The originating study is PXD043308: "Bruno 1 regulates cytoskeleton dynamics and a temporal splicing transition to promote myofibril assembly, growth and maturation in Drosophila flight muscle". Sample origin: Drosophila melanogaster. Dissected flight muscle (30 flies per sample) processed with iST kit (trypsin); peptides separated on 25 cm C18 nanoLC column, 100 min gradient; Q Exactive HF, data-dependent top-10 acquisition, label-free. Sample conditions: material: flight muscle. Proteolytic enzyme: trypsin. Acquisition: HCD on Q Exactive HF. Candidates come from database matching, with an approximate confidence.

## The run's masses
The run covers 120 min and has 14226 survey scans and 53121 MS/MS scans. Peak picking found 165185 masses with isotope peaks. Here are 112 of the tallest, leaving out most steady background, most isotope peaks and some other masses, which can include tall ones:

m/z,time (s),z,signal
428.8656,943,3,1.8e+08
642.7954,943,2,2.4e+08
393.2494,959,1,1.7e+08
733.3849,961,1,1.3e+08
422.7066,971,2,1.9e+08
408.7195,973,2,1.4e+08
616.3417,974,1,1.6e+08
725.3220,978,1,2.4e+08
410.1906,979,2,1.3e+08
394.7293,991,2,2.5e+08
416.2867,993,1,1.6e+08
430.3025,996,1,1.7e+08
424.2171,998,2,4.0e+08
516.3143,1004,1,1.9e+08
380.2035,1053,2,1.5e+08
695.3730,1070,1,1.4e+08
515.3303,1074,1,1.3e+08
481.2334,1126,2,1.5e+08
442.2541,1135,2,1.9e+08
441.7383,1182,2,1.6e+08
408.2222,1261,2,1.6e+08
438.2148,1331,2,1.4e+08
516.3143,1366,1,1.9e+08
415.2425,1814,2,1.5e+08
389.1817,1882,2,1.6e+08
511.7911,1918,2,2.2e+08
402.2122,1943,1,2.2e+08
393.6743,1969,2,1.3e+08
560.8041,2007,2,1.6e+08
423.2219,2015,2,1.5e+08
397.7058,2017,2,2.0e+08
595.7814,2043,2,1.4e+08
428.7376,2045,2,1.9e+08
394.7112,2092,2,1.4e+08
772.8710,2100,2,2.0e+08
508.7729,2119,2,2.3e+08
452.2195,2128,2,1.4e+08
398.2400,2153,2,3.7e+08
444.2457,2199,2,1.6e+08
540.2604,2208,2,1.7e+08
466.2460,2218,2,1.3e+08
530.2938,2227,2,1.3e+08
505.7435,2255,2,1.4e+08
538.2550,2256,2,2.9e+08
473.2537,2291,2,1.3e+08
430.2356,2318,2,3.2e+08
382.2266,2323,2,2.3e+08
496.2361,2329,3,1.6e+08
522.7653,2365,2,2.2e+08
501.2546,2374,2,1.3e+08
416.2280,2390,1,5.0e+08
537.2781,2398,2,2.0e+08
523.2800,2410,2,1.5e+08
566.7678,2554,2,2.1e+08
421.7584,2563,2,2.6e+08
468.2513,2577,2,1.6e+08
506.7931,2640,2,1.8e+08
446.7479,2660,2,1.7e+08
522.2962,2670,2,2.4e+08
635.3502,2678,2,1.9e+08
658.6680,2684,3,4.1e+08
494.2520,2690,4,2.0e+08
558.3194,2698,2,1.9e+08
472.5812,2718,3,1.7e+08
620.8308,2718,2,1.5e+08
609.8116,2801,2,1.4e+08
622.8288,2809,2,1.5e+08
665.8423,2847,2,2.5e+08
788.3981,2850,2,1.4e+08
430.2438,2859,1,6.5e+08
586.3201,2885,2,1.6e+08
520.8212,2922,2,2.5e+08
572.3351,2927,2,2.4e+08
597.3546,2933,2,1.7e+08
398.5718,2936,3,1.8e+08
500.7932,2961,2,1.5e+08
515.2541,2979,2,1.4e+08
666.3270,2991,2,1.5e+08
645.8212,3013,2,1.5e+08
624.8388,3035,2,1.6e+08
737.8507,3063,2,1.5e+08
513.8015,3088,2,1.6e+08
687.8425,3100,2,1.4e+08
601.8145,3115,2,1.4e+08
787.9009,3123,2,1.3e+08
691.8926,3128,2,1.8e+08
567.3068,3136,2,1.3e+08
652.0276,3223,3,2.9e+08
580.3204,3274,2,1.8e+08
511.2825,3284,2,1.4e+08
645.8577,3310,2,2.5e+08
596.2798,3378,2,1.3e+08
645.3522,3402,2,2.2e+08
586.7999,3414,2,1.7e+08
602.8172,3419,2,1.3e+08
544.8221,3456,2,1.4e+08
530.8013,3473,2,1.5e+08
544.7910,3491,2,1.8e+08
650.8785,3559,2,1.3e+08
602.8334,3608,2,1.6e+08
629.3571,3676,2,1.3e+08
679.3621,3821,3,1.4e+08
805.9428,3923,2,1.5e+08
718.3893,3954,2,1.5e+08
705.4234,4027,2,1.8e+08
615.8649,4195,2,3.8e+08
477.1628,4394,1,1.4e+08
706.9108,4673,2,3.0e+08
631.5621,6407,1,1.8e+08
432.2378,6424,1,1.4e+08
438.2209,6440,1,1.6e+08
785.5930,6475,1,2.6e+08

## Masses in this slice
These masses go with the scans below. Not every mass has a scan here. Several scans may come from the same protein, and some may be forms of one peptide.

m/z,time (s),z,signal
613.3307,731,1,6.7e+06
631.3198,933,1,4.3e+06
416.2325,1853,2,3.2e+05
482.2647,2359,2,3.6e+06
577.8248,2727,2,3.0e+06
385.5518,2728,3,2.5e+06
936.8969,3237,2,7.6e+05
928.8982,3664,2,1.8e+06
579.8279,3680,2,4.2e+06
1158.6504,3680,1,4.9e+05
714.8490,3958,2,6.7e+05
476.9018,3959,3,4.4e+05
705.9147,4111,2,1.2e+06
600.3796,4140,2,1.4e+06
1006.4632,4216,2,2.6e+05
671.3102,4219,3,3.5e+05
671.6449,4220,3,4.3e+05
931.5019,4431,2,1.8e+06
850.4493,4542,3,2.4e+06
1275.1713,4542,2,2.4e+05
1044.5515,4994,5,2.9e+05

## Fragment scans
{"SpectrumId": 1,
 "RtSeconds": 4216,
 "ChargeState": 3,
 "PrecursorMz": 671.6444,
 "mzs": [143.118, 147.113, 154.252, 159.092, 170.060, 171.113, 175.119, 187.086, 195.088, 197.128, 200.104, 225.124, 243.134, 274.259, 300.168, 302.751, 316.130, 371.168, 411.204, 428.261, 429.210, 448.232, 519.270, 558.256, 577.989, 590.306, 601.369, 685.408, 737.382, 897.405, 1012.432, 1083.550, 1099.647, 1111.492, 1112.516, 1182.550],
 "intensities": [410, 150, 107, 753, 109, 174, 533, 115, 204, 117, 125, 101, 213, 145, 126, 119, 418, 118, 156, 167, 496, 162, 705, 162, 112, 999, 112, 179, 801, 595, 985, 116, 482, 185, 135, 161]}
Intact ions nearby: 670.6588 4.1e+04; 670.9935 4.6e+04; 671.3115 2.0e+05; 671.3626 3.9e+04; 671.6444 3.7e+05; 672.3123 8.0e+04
Likeliest peptide: GIQC[Carbamidomethyl]ATQAAVDC[Carbamidomethyl]FAAC[Carbamidomethyl]LR via the M+1 peak (99%)
Source protein: GH26015p (Dmel\CG8888, Q7K3N4)
Identified fragments:
- 175.119: y1 +R
- 448.232: y3 +C[Carbamidomethyl]L
- 519.270: y4 +A
- 590.306: y5 +A
- 737.382: y6 +F
- 897.405: y7 +C[Carbamidomethyl]
- 1012.432: y8 +D
- 1111.492: y9 +V
- 171.113: b2 +GI
- 143.118: a2
- 200.104: internal QA

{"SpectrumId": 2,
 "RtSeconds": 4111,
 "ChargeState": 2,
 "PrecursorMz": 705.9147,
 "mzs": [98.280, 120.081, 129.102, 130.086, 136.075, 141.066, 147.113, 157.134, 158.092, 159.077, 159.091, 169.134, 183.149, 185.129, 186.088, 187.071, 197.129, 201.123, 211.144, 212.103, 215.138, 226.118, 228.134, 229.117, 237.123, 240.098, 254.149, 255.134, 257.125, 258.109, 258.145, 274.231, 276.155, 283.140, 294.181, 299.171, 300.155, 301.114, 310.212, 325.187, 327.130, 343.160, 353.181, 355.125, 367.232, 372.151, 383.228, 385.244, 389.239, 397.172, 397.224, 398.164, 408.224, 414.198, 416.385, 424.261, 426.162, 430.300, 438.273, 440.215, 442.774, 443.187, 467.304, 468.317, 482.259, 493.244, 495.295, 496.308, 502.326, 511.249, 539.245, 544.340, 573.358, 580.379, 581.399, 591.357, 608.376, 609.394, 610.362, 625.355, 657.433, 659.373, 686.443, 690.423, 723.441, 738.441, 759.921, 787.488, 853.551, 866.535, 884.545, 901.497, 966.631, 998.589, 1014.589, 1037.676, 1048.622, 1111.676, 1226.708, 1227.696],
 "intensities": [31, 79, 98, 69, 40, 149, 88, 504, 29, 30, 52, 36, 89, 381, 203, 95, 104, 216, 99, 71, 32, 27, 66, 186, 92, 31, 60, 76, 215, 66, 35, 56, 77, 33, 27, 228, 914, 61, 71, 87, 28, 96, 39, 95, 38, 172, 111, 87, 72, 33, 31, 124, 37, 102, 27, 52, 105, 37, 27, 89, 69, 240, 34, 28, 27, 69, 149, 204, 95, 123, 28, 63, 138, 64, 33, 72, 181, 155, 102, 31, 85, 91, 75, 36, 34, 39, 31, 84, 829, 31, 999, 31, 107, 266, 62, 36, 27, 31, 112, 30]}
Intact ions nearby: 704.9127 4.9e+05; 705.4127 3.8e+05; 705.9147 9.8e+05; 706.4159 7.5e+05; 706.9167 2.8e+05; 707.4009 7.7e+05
Likeliest peptide: unidentified

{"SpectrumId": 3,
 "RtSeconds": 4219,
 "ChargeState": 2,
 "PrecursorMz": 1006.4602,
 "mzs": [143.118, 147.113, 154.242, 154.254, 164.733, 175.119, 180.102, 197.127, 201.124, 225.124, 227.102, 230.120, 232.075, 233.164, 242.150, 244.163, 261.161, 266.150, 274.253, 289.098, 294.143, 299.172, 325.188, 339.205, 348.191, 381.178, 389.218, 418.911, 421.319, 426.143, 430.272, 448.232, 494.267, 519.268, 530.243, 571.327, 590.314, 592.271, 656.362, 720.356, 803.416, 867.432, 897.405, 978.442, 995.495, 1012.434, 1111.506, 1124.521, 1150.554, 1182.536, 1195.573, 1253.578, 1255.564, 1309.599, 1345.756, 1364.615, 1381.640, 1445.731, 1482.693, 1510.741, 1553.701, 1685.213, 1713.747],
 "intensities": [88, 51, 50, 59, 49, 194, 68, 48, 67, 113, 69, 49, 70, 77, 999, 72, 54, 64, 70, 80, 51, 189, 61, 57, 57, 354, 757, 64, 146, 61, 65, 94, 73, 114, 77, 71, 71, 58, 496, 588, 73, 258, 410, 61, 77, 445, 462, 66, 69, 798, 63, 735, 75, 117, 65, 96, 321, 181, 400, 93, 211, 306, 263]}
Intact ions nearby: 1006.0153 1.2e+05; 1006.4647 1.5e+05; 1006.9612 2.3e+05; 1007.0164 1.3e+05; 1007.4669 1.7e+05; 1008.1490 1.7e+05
Likeliest peptide: GIQC[Carbamidomethyl]ATQAAVDC[Carbamidomethyl]FAAC[Carbamidomethyl]LR (99%)
Source protein: GH26015p (Dmel\CG8888, Q7K3N4)
Identified fragments:
- 175.119: y1 +R
- 448.232: y3 +C[Carbamidomethyl]L
- 519.268: y4 +A
- 590.314: y5 +A
- 897.405: y7 +C[Carbamidomethyl]F
- 1012.434: y8 +D
- 1111.506: y9 +V
- 1182.536: y10 +A
- 1253.578: y11 +A
- 1381.640: y12 +Q
- 1482.693: y13 +T
- 1553.701: y14 +A
- 1713.747: y15 +C[Carbamidomethyl]
- 299.172: b3 +GIQ
- 530.243: b5 +C[Carbamidomethyl]A
- 720.356: y6-17
- 1364.615: y12-17
- 143.118: a2
- 232.075: internal C[Carbamidomethyl]A
- 289.098: internal QC[Carbamidomethyl]
Looks chimeric with: LQFISLNAEQFPEISM[Oxidation]K, charge 2, m/z 1006.02; its peaks: y1 147.113, b2 242.150, y3 381.178, b3 389.218, y4 494.267, y7 867.432, y10 1195.573

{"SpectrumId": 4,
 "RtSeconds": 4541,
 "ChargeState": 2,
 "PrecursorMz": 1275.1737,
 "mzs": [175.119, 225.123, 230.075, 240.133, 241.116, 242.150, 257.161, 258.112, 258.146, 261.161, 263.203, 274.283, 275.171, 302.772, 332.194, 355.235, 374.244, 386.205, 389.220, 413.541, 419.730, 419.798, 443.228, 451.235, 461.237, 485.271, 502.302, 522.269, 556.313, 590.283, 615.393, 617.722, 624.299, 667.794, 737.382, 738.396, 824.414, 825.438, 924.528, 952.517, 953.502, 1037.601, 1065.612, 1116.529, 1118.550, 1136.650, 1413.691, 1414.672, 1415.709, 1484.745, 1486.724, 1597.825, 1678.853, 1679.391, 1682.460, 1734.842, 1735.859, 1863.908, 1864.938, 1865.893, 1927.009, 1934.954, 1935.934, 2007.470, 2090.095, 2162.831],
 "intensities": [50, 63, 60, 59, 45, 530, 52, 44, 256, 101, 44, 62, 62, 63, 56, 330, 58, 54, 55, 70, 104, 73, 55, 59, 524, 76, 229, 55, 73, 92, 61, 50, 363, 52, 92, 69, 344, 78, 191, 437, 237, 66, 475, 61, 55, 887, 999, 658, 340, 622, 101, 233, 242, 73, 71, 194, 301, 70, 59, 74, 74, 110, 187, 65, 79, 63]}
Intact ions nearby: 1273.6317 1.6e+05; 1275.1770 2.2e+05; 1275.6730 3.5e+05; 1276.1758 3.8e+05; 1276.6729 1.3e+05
Likeliest peptide: LQIFLAEHLAPSLYESLYGEQK (99%)
Source protein: GH26015p (Dmel\CG8888, Q7K3N4)
Identified fragments:
- 275.171: y2 +QK
- 461.237: y4 +GE
- 624.299: y5 +Y
- 737.382: y6 +L
- 824.414: y7 +S
- 1116.529: y9 +YE
- 1413.691: y12 +PSL
- 1484.745: y13 +A
- 1597.825: y14 +L
- 1863.908: y16 +EH
- 1934.954: y17 +A
- 242.150: b2 +LQ
- 355.235: b3 +I
- 502.302: b4 +F
- 615.393: b5 +L
- 952.517: b8 +AEH
- 1065.612: b9 +L
- 1136.650: b10 +A
- 257.161: y2-18
- 258.146: y2-17
- 386.205: y3-18
- 443.228: y4-18
- 225.123: b2-17
- 485.271: b4-17
- 924.528: a8
- 261.161: internal IF
- 374.244: internal IFL
- 389.220: internal QIF
- 590.283: internal PSLYE

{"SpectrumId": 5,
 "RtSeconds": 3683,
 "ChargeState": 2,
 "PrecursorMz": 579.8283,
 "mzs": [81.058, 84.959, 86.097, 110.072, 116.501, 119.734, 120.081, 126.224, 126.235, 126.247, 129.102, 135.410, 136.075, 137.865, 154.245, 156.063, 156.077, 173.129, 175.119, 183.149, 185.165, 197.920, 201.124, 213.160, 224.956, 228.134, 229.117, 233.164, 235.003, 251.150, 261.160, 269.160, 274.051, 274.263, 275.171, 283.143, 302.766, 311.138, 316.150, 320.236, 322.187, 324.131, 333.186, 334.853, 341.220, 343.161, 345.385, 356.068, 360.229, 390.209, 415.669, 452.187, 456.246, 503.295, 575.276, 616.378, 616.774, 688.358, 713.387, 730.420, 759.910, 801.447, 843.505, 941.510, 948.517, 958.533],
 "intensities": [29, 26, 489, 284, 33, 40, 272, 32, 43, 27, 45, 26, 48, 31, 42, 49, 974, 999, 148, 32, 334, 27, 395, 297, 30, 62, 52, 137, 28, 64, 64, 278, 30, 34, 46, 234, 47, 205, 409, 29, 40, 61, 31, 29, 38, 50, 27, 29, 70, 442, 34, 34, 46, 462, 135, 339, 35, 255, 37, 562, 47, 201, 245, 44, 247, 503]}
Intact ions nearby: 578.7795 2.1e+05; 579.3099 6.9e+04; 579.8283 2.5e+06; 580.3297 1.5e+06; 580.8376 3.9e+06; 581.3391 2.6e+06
Likeliest peptide: SLDLNLLGSAR (99%)
Source protein: GH26015p (Dmel\CG8888, Q7K3N4)
Identified fragments:
- 175.119: y1 +R
- 333.186: y3 +SA
- 390.209: y4 +G
- 503.295: y5 +L
- 616.378: y6 +L
- 730.420: y7 +N
- 843.505: y8 +L
- 958.533: y9 +D
- 201.124: b2 +SL
- 316.150: b3 +D
- 713.387: y7-17
- 941.510: y9-17
- 173.129: a2
- 228.134: internal LN
- 229.117: internal LD
- 341.220: internal LNL
- 343.161: internal DLN
- 456.246: internal LDLN
- 86.097: immonium L/I

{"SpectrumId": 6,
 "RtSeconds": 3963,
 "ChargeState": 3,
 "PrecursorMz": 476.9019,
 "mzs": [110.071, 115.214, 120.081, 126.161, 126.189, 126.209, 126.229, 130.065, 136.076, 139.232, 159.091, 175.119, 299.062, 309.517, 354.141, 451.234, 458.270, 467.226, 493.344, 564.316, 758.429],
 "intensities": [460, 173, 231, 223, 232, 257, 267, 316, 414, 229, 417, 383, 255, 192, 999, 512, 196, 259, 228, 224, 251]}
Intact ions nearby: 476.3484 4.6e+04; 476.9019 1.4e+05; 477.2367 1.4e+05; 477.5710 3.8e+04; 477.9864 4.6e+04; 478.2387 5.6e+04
Likeliest peptide: SHEIPWDIFER (99%)
Source protein: GH26015p (Dmel\CG8888, Q7K3N4)
Identified fragments:
- 175.119: y1 +R
- 451.234: y3 +FE
- 564.316: y4 +I
- 354.141: b3 +SHE
- 467.226: b4 +I
- 110.071: immonium H
- 120.081: immonium F
- 159.091: immonium W

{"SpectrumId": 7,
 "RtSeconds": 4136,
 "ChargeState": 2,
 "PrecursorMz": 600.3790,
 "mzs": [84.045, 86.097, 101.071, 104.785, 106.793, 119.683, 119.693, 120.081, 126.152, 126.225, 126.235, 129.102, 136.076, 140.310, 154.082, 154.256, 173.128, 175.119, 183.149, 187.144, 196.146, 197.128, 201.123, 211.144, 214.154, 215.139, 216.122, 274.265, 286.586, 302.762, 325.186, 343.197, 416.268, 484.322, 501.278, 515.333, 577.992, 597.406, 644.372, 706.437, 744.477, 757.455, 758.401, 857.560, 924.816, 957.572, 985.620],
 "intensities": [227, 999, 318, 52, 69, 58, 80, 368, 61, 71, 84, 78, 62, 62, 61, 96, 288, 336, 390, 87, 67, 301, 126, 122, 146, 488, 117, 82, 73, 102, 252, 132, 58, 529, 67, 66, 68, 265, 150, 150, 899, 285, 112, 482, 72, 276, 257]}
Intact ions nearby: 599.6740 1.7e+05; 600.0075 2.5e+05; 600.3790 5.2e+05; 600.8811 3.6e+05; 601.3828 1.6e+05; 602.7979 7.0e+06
Likeliest peptide: LTQIFLPLVR (99%)
Source protein: GH26015p (Dmel\CG8888, Q7K3N4)
Identified fragments:
- 175.119: y1 +R
- 484.322: y4 +PLV
- 597.406: y5 +L
- 744.477: y6 +F
- 857.560: y7 +I
- 985.620: y8 +Q
- 215.139: b2 +LT
- 343.197: b3 +Q
- 197.128: b2-18
- 325.186: b3-18
- 187.144: a2
- 183.149: internal LP-28
- 211.144: internal LP
- 84.045: immonium Q-17
- 86.097: immonium L/I
- 101.071: immonium Q
- 120.081: immonium F

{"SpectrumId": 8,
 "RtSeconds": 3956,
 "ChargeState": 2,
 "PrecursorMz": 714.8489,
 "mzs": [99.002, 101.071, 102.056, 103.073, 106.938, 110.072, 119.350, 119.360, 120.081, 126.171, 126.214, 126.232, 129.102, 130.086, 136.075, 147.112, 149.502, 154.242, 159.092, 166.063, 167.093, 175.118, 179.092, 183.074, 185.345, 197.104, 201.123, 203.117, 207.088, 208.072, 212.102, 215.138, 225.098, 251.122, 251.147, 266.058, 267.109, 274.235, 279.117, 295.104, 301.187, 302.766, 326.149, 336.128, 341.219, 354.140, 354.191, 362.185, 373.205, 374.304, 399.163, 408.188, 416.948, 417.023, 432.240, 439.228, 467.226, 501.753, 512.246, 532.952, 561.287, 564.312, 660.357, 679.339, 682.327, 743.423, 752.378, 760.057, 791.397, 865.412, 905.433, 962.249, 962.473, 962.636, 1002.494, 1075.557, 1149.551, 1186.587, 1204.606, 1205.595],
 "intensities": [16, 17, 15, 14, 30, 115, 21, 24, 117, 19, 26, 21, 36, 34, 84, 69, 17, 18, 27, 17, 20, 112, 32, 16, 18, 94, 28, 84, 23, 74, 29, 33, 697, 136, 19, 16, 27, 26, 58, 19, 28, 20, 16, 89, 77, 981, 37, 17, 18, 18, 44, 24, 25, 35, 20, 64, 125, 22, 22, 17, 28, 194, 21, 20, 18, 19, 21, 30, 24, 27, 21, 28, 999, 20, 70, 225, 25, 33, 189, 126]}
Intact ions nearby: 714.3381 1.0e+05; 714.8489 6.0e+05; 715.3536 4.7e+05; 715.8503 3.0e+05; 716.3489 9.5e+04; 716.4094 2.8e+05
Same neutral mass as scan 6, in a different charge state and at about the same time. The peaks in common include that scan's b3, b4, y1 and y4.
Likeliest peptide: SHEIPWDIFER (99%)
Source protein: GH26015p (Dmel\CG8888, Q7K3N4)
Identified fragments:
- 175.118: y1 +R
- 564.312: y4 +IFE
- 679.339: y5 +D
- 865.412: y6 +W
- 962.473: y7 +P
- 1075.557: y8 +I
- 1204.606: y9 +E
- 225.098: b2 +SH
- 354.140: b3 +E
- 467.226: b4 +I
- 1186.587: y9-18
- 207.088: b2-18
- 336.128: b3-18
- 197.104: a2
- 326.149: a3
- 439.228: a4
- 267.109: internal HE
- 399.163: internal PWD
- 512.246: internal IPWD
- 102.056: immonium E
- 110.072: immonium H
- 120.081: immonium F
- 159.092: immonium W

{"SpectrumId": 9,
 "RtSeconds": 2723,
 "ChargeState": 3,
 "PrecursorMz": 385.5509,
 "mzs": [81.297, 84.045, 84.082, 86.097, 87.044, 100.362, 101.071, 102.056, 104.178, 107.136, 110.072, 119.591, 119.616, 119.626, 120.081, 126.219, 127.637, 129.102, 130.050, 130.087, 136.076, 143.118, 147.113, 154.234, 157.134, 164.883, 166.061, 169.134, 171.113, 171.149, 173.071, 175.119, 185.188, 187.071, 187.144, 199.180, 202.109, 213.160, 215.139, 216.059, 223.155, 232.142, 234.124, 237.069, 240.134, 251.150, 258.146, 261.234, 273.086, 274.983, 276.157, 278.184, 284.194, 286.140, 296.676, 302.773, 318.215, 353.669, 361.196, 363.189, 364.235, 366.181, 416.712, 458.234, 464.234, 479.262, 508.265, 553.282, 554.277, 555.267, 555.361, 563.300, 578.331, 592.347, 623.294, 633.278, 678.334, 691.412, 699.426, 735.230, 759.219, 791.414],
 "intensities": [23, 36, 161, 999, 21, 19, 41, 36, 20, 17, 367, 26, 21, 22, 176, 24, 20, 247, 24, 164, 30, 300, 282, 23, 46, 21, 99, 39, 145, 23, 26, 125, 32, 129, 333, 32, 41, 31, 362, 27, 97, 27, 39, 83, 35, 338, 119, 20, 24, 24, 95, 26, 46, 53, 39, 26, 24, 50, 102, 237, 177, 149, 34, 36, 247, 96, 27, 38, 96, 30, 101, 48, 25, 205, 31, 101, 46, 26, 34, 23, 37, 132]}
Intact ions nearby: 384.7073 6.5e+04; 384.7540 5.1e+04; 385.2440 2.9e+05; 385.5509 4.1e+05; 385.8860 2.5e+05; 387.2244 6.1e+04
Likeliest peptide: LLHLDVTSEK (98%)
Source protein: GH26015p (Dmel\CG8888, Q7K3N4)
Identified fragments:
- 147.113: y1 +K
- 276.157: y2 +E
- 363.189: y3 +S
- 464.234: y4 +T
- 563.300: y5 +V
- 678.334: y6 +D
- 791.414: y7 +L
- 364.235: b3 +LLH
- 592.347: b5 +LD
- 296.676: b5^2
- 691.412: b6 +V
- 129.102: y1-18
- 130.087: y1-17
- 258.146: y2-18
- 199.180: a2
- 223.155: internal LH-28
- 251.150: internal LH
- 366.181: internal HLD
- 479.262: internal LHLD
- 84.045: immonium E-18
- 84.082: immonium K-17
- 86.097: immonium L/I
- 102.056: immonium E
- 110.072: immonium H

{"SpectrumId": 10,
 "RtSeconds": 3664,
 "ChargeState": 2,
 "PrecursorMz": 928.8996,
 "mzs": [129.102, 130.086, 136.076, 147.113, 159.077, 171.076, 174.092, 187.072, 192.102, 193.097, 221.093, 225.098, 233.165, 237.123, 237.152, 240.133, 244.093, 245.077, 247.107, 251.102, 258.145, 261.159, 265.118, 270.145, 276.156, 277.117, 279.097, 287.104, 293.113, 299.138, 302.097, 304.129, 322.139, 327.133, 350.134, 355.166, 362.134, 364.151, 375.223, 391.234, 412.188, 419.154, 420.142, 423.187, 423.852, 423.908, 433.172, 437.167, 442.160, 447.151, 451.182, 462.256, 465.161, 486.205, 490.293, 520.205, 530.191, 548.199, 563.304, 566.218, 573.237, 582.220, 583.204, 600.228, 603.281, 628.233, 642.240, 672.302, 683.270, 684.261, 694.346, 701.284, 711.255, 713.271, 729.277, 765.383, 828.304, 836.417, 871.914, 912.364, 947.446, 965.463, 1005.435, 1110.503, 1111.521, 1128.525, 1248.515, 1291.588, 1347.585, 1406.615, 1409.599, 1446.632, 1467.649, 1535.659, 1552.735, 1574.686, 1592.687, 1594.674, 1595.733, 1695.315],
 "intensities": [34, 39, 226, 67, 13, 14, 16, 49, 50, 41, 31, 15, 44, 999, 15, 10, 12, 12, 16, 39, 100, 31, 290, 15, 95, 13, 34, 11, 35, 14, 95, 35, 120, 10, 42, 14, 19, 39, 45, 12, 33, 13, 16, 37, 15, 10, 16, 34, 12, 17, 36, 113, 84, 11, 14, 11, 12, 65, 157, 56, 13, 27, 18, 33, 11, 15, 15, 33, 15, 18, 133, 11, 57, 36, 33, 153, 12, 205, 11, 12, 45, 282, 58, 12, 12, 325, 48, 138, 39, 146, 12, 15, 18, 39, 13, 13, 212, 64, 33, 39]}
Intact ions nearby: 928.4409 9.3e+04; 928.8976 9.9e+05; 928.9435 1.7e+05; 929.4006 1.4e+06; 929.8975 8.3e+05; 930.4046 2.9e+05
Likeliest peptide: TYGEDYYEAAMTSVEK (99%)
Source protein: GH26015p (Dmel\CG8888, Q7K3N4)
Identified fragments:
- 147.113: y1 +K
- 276.156: y2 +E
- 375.223: y3 +V
- 462.256: y4 +S
- 563.304: y5 +T
- 694.346: y6 +M
- 765.383: y7 +A
- 836.417: y8 +A
- 965.463: y9 +E
- 1128.525: y10 +Y
- 1291.588: y11 +Y
- 1406.615: y12 +D
- 1535.659: y13 +E
- 1592.687: y14 +G
- 265.118: b2 +TY
- 322.139: b3 +G
- 451.182: b4 +E
- 729.277: b6 +DY
- 129.102: y1-18
- 130.086: y1-17
- 258.145: y2-18
- 947.446: y9-18
- 247.107: b2-18
- 304.129: b3-18
- 433.172: b4-18
- 548.199: b5-18
- 711.255: b6-18
- 237.123: a2
- 423.187: a4
- 159.077: internal GE-28
- 187.072: internal GE
- 193.097: internal YG-28
- 221.093: internal YG
- 245.077: internal ED
- 251.102: internal DY-28
- 279.097: internal DY
- 293.113: internal YE
- 299.138: internal YY-28
- 302.097: internal GED
- 327.133: internal YY
- 350.134: internal YGE
- 364.151: internal YEA
- 442.160: internal DYY
- 465.161: internal YGED
- 136.076: immonium Y

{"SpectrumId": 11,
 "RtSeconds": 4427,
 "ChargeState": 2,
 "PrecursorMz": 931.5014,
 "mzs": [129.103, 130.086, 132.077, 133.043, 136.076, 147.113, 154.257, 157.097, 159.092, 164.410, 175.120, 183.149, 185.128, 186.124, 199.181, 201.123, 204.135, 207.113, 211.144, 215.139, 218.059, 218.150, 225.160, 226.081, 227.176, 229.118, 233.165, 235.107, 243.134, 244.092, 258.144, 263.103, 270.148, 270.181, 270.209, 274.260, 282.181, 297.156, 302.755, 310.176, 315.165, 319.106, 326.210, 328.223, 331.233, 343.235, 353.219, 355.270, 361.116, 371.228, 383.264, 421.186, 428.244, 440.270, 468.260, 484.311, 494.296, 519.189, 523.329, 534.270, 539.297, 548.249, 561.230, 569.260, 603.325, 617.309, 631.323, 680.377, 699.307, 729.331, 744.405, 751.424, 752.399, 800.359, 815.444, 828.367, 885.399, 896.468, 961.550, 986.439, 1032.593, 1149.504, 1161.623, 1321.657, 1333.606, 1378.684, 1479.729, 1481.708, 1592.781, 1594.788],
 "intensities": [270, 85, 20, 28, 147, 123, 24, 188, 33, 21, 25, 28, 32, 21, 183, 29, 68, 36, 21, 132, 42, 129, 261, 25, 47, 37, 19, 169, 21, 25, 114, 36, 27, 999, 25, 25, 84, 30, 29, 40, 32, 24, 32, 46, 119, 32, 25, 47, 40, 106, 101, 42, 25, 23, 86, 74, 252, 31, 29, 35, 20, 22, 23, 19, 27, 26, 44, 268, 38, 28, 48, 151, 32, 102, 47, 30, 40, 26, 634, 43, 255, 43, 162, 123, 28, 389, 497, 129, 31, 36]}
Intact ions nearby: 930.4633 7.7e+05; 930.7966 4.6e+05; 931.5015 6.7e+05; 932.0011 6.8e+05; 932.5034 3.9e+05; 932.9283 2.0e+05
Likeliest peptide: GVLITGC[Carbamidomethyl]EAPLAWYLAK (99%)
Source protein: GH26015p (Dmel\CG8888, Q7K3N4)
Identified fragments:
- 147.113: y1 +K
- 218.150: y2 +A
- 331.233: y3 +L
- 494.296: y4 +Y
- 680.377: y5 +W
- 961.550: y8 +PLA
- 1032.593: y9 +A
- 1161.623: y10 +E
- 1321.657: y11 +C[Carbamidomethyl]
- 1378.684: y12 +G
- 1479.729: y13 +T
- 157.097: b2 +GV
- 270.181: b3 +L
- 383.264: b4 +I
- 484.311: b5 +T
- 130.086: y1-17
- 201.123: y2-17
- 523.329: b6-18
- 129.103: a2
- 355.270: a4
- 183.149: internal PL-28
- 185.128: internal LA
- 199.181: internal LI-28
- 211.144: internal PL
- 215.139: internal IT
- 218.059: internal GC[Carbamidomethyl]
- 227.176: internal LI
- 282.181: internal APL
- 319.106: internal TGC[Carbamidomethyl]
- 328.223: internal LIT
- 353.219: internal APLA
- 361.116: internal C[Carbamidomethyl]EA
- 421.186: internal AWY
- 468.260: internal PLAW
- 534.270: internal LAWY
- 631.323: internal PLAWY
- 744.405: internal PLAWYL
- 133.043: immonium C(cam)
- 136.076: immonium Y
- 159.092: immonium W

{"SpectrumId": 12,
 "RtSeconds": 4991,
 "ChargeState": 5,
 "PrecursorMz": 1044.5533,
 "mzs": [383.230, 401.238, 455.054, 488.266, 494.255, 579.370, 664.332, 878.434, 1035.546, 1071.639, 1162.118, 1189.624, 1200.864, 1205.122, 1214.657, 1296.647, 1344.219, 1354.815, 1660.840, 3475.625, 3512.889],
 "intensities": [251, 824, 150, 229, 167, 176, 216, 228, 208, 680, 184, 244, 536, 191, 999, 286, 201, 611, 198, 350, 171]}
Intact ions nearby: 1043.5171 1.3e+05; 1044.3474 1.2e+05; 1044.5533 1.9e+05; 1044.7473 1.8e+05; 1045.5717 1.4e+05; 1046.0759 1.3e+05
Likeliest peptide: unassigned

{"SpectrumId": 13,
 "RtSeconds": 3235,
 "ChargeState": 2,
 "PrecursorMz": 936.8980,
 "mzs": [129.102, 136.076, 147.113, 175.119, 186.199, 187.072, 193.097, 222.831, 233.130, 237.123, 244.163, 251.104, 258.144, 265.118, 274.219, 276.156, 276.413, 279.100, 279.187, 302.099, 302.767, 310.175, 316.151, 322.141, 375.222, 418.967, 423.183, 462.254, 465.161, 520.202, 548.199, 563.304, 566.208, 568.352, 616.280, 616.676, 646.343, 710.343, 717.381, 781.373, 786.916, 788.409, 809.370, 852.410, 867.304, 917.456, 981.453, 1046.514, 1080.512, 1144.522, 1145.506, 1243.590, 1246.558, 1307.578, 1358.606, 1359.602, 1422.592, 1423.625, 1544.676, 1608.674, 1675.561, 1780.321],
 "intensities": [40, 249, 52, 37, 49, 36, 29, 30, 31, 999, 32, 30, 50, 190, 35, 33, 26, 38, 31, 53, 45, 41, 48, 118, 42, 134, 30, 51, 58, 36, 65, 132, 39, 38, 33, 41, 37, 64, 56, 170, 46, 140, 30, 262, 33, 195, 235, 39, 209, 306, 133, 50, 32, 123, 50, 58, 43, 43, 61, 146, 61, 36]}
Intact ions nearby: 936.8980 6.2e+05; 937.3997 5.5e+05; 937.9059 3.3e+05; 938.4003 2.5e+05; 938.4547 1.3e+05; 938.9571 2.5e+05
Compared with scan 10, the neutral mass is about 16.00 Da heavier. The peaks in common include that scan's b2, b3, y1, y2, y3, y4 and y5. Shifted by that mass: scan 10's y6 to 710.343, y7 to 781.373, y8 to 852.410, y9 to 981.453, y10 to 1144.522.
Likeliest peptide: TYGEDYYEAAM[Oxidation]TSVEK (99%)
Source protein: GH26015p (Dmel\CG8888, Q7K3N4)
Identified fragments:
- 147.113: y1 +K
- 276.156: y2 +E
- 375.222: y3 +V
- 462.254: y4 +S
- 563.304: y5 +T
- 710.343: y6 +M[Oxidation]
- 781.373: y7 +A
- 852.410: y8 +A
- 981.453: y9 +E
- 1144.522: y10 +Y
- 1307.578: y11 +Y
- 1422.592: y12 +D
- 1608.674: y14 +GE
- 265.118: b2 +TY
- 322.141: b3 +G
- 566.208: b5 +ED
- 129.102: y1-18
- 258.144: y2-18
- 646.343: y6-64
- 717.381: y7-64
- 788.409: y8-64
- 917.456: y9-64
- 1080.512: y10-64
- 1243.590: y11-64
- 1358.606: y12-64
- 1544.676: y14-64
- 548.199: b5-18
- 237.123: a2
- 187.072: internal GE
- 251.104: internal DY-28
- 279.100: internal DY
- 302.099: internal GED
- 316.151: internal SVE
- 465.161: internal YGED
- 136.076: immonium Y
- 1359.602: y12-64+i

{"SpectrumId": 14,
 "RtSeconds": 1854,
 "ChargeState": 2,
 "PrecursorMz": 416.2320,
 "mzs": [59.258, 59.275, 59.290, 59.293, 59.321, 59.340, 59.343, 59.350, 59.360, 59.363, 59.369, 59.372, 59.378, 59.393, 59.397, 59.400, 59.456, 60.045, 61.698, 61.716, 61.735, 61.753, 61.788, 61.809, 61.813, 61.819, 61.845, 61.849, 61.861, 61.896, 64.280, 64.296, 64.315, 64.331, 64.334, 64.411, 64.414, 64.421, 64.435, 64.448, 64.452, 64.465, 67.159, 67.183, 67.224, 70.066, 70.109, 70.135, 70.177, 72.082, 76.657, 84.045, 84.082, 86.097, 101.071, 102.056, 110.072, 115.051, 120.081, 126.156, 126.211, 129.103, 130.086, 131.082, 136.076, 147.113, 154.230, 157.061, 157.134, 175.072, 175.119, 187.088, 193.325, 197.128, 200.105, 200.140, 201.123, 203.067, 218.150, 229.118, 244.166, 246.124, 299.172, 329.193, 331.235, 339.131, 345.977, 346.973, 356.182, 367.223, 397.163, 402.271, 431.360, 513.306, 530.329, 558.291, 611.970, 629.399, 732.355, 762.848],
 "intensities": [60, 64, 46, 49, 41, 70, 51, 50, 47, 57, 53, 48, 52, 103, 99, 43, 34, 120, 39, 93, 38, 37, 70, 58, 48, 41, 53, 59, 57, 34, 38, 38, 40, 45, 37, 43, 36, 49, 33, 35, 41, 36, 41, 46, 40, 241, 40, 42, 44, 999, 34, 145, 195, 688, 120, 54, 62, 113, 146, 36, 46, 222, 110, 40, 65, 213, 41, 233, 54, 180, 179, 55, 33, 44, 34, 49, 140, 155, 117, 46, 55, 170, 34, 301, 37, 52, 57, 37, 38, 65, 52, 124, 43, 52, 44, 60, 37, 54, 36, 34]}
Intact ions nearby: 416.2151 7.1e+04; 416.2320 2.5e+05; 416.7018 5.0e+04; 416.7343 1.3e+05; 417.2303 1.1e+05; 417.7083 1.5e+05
Likeliest peptide: SDVQALAK (99%)
Source protein: Coiled-coil domain-containing protein 43 (Dmel\CG9586, M9PD03)
Identified fragments:
- 147.113: y1 +K
- 218.150: y2 +A
- 331.235: y3 +L
- 402.271: y4 +A
- 530.329: y5 +Q
- 629.399: y6 +V
- 203.067: b2 +SD
- 129.103: y1-18
- 130.086: y1-17
- 200.140: y2-18
- 201.123: y2-17
- 513.306: y5-17
- 60.045: a1
- 175.072: a2
- 299.172: internal VQA
- 72.082: immonium V
- 84.045: immonium Q-17
- 84.082: immonium K-17
- 86.097: immonium L/I
- 101.071: immonium Q

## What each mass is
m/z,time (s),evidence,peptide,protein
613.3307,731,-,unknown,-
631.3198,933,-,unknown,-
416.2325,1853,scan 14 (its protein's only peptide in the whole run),SDVQALAK,Coiled-coil domain-containing protein 43 (M9PD03) (rests on one peptide)
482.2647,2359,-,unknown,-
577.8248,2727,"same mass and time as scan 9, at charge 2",LLHLDVTSEK,GH26015p (Q7K3N4)
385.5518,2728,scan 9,LLHLDVTSEK,GH26015p (Q7K3N4)
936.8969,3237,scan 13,TYGEDYYEAAM[Oxidation]TSVEK,GH26015p (Q7K3N4)
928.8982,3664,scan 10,TYGEDYYEAAMTSVEK,GH26015p (Q7K3N4)
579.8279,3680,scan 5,SLDLNLLGSAR,GH26015p (Q7K3N4)
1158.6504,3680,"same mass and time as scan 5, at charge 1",SLDLNLLGSAR,GH26015p (Q7K3N4)
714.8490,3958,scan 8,SHEIPWDIFER,GH26015p (Q7K3N4)
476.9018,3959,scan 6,SHEIPWDIFER,GH26015p (Q7K3N4)
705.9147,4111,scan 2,unknown,-
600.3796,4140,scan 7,LTQIFLPLVR,GH26015p (Q7K3N4)
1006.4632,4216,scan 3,GIQC[Carbamidomethyl]ATQAAVDC[Carbamidomethyl]FAAC[Carbamidomethyl]LR,GH26015p (Q7K3N4)
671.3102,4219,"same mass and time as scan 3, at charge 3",GIQC[Carbamidomethyl]ATQAAVDC[Carbamidomethyl]FAAC[Carbamidomethyl]LR,GH26015p (Q7K3N4)
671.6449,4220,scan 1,GIQC[Carbamidomethyl]ATQAAVDC[Carbamidomethyl]FAAC[Carbamidomethyl]LR via the M+1 peak,GH26015p (Q7K3N4)
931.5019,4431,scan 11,GVLITGC[Carbamidomethyl]EAPLAWYLAK,GH26015p (Q7K3N4)
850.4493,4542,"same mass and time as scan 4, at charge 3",LQIFLAEHLAPSLYESLYGEQK,GH26015p (Q7K3N4)
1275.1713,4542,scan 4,LQIFLAEHLAPSLYESLYGEQK,GH26015p (Q7K3N4)
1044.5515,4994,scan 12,unknown,-

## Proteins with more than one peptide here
- Scans 1, 3, 4, 5, 6, 7, 8, 9, 10, 11 and 13: 8 peptides of GH26015p (Dmel\CG8888, Q7K3N4). These scans cover residues 29-39, 97-113, 149-158, 204-224, 246-263, 311-326 and 363-384 of its 388 residues.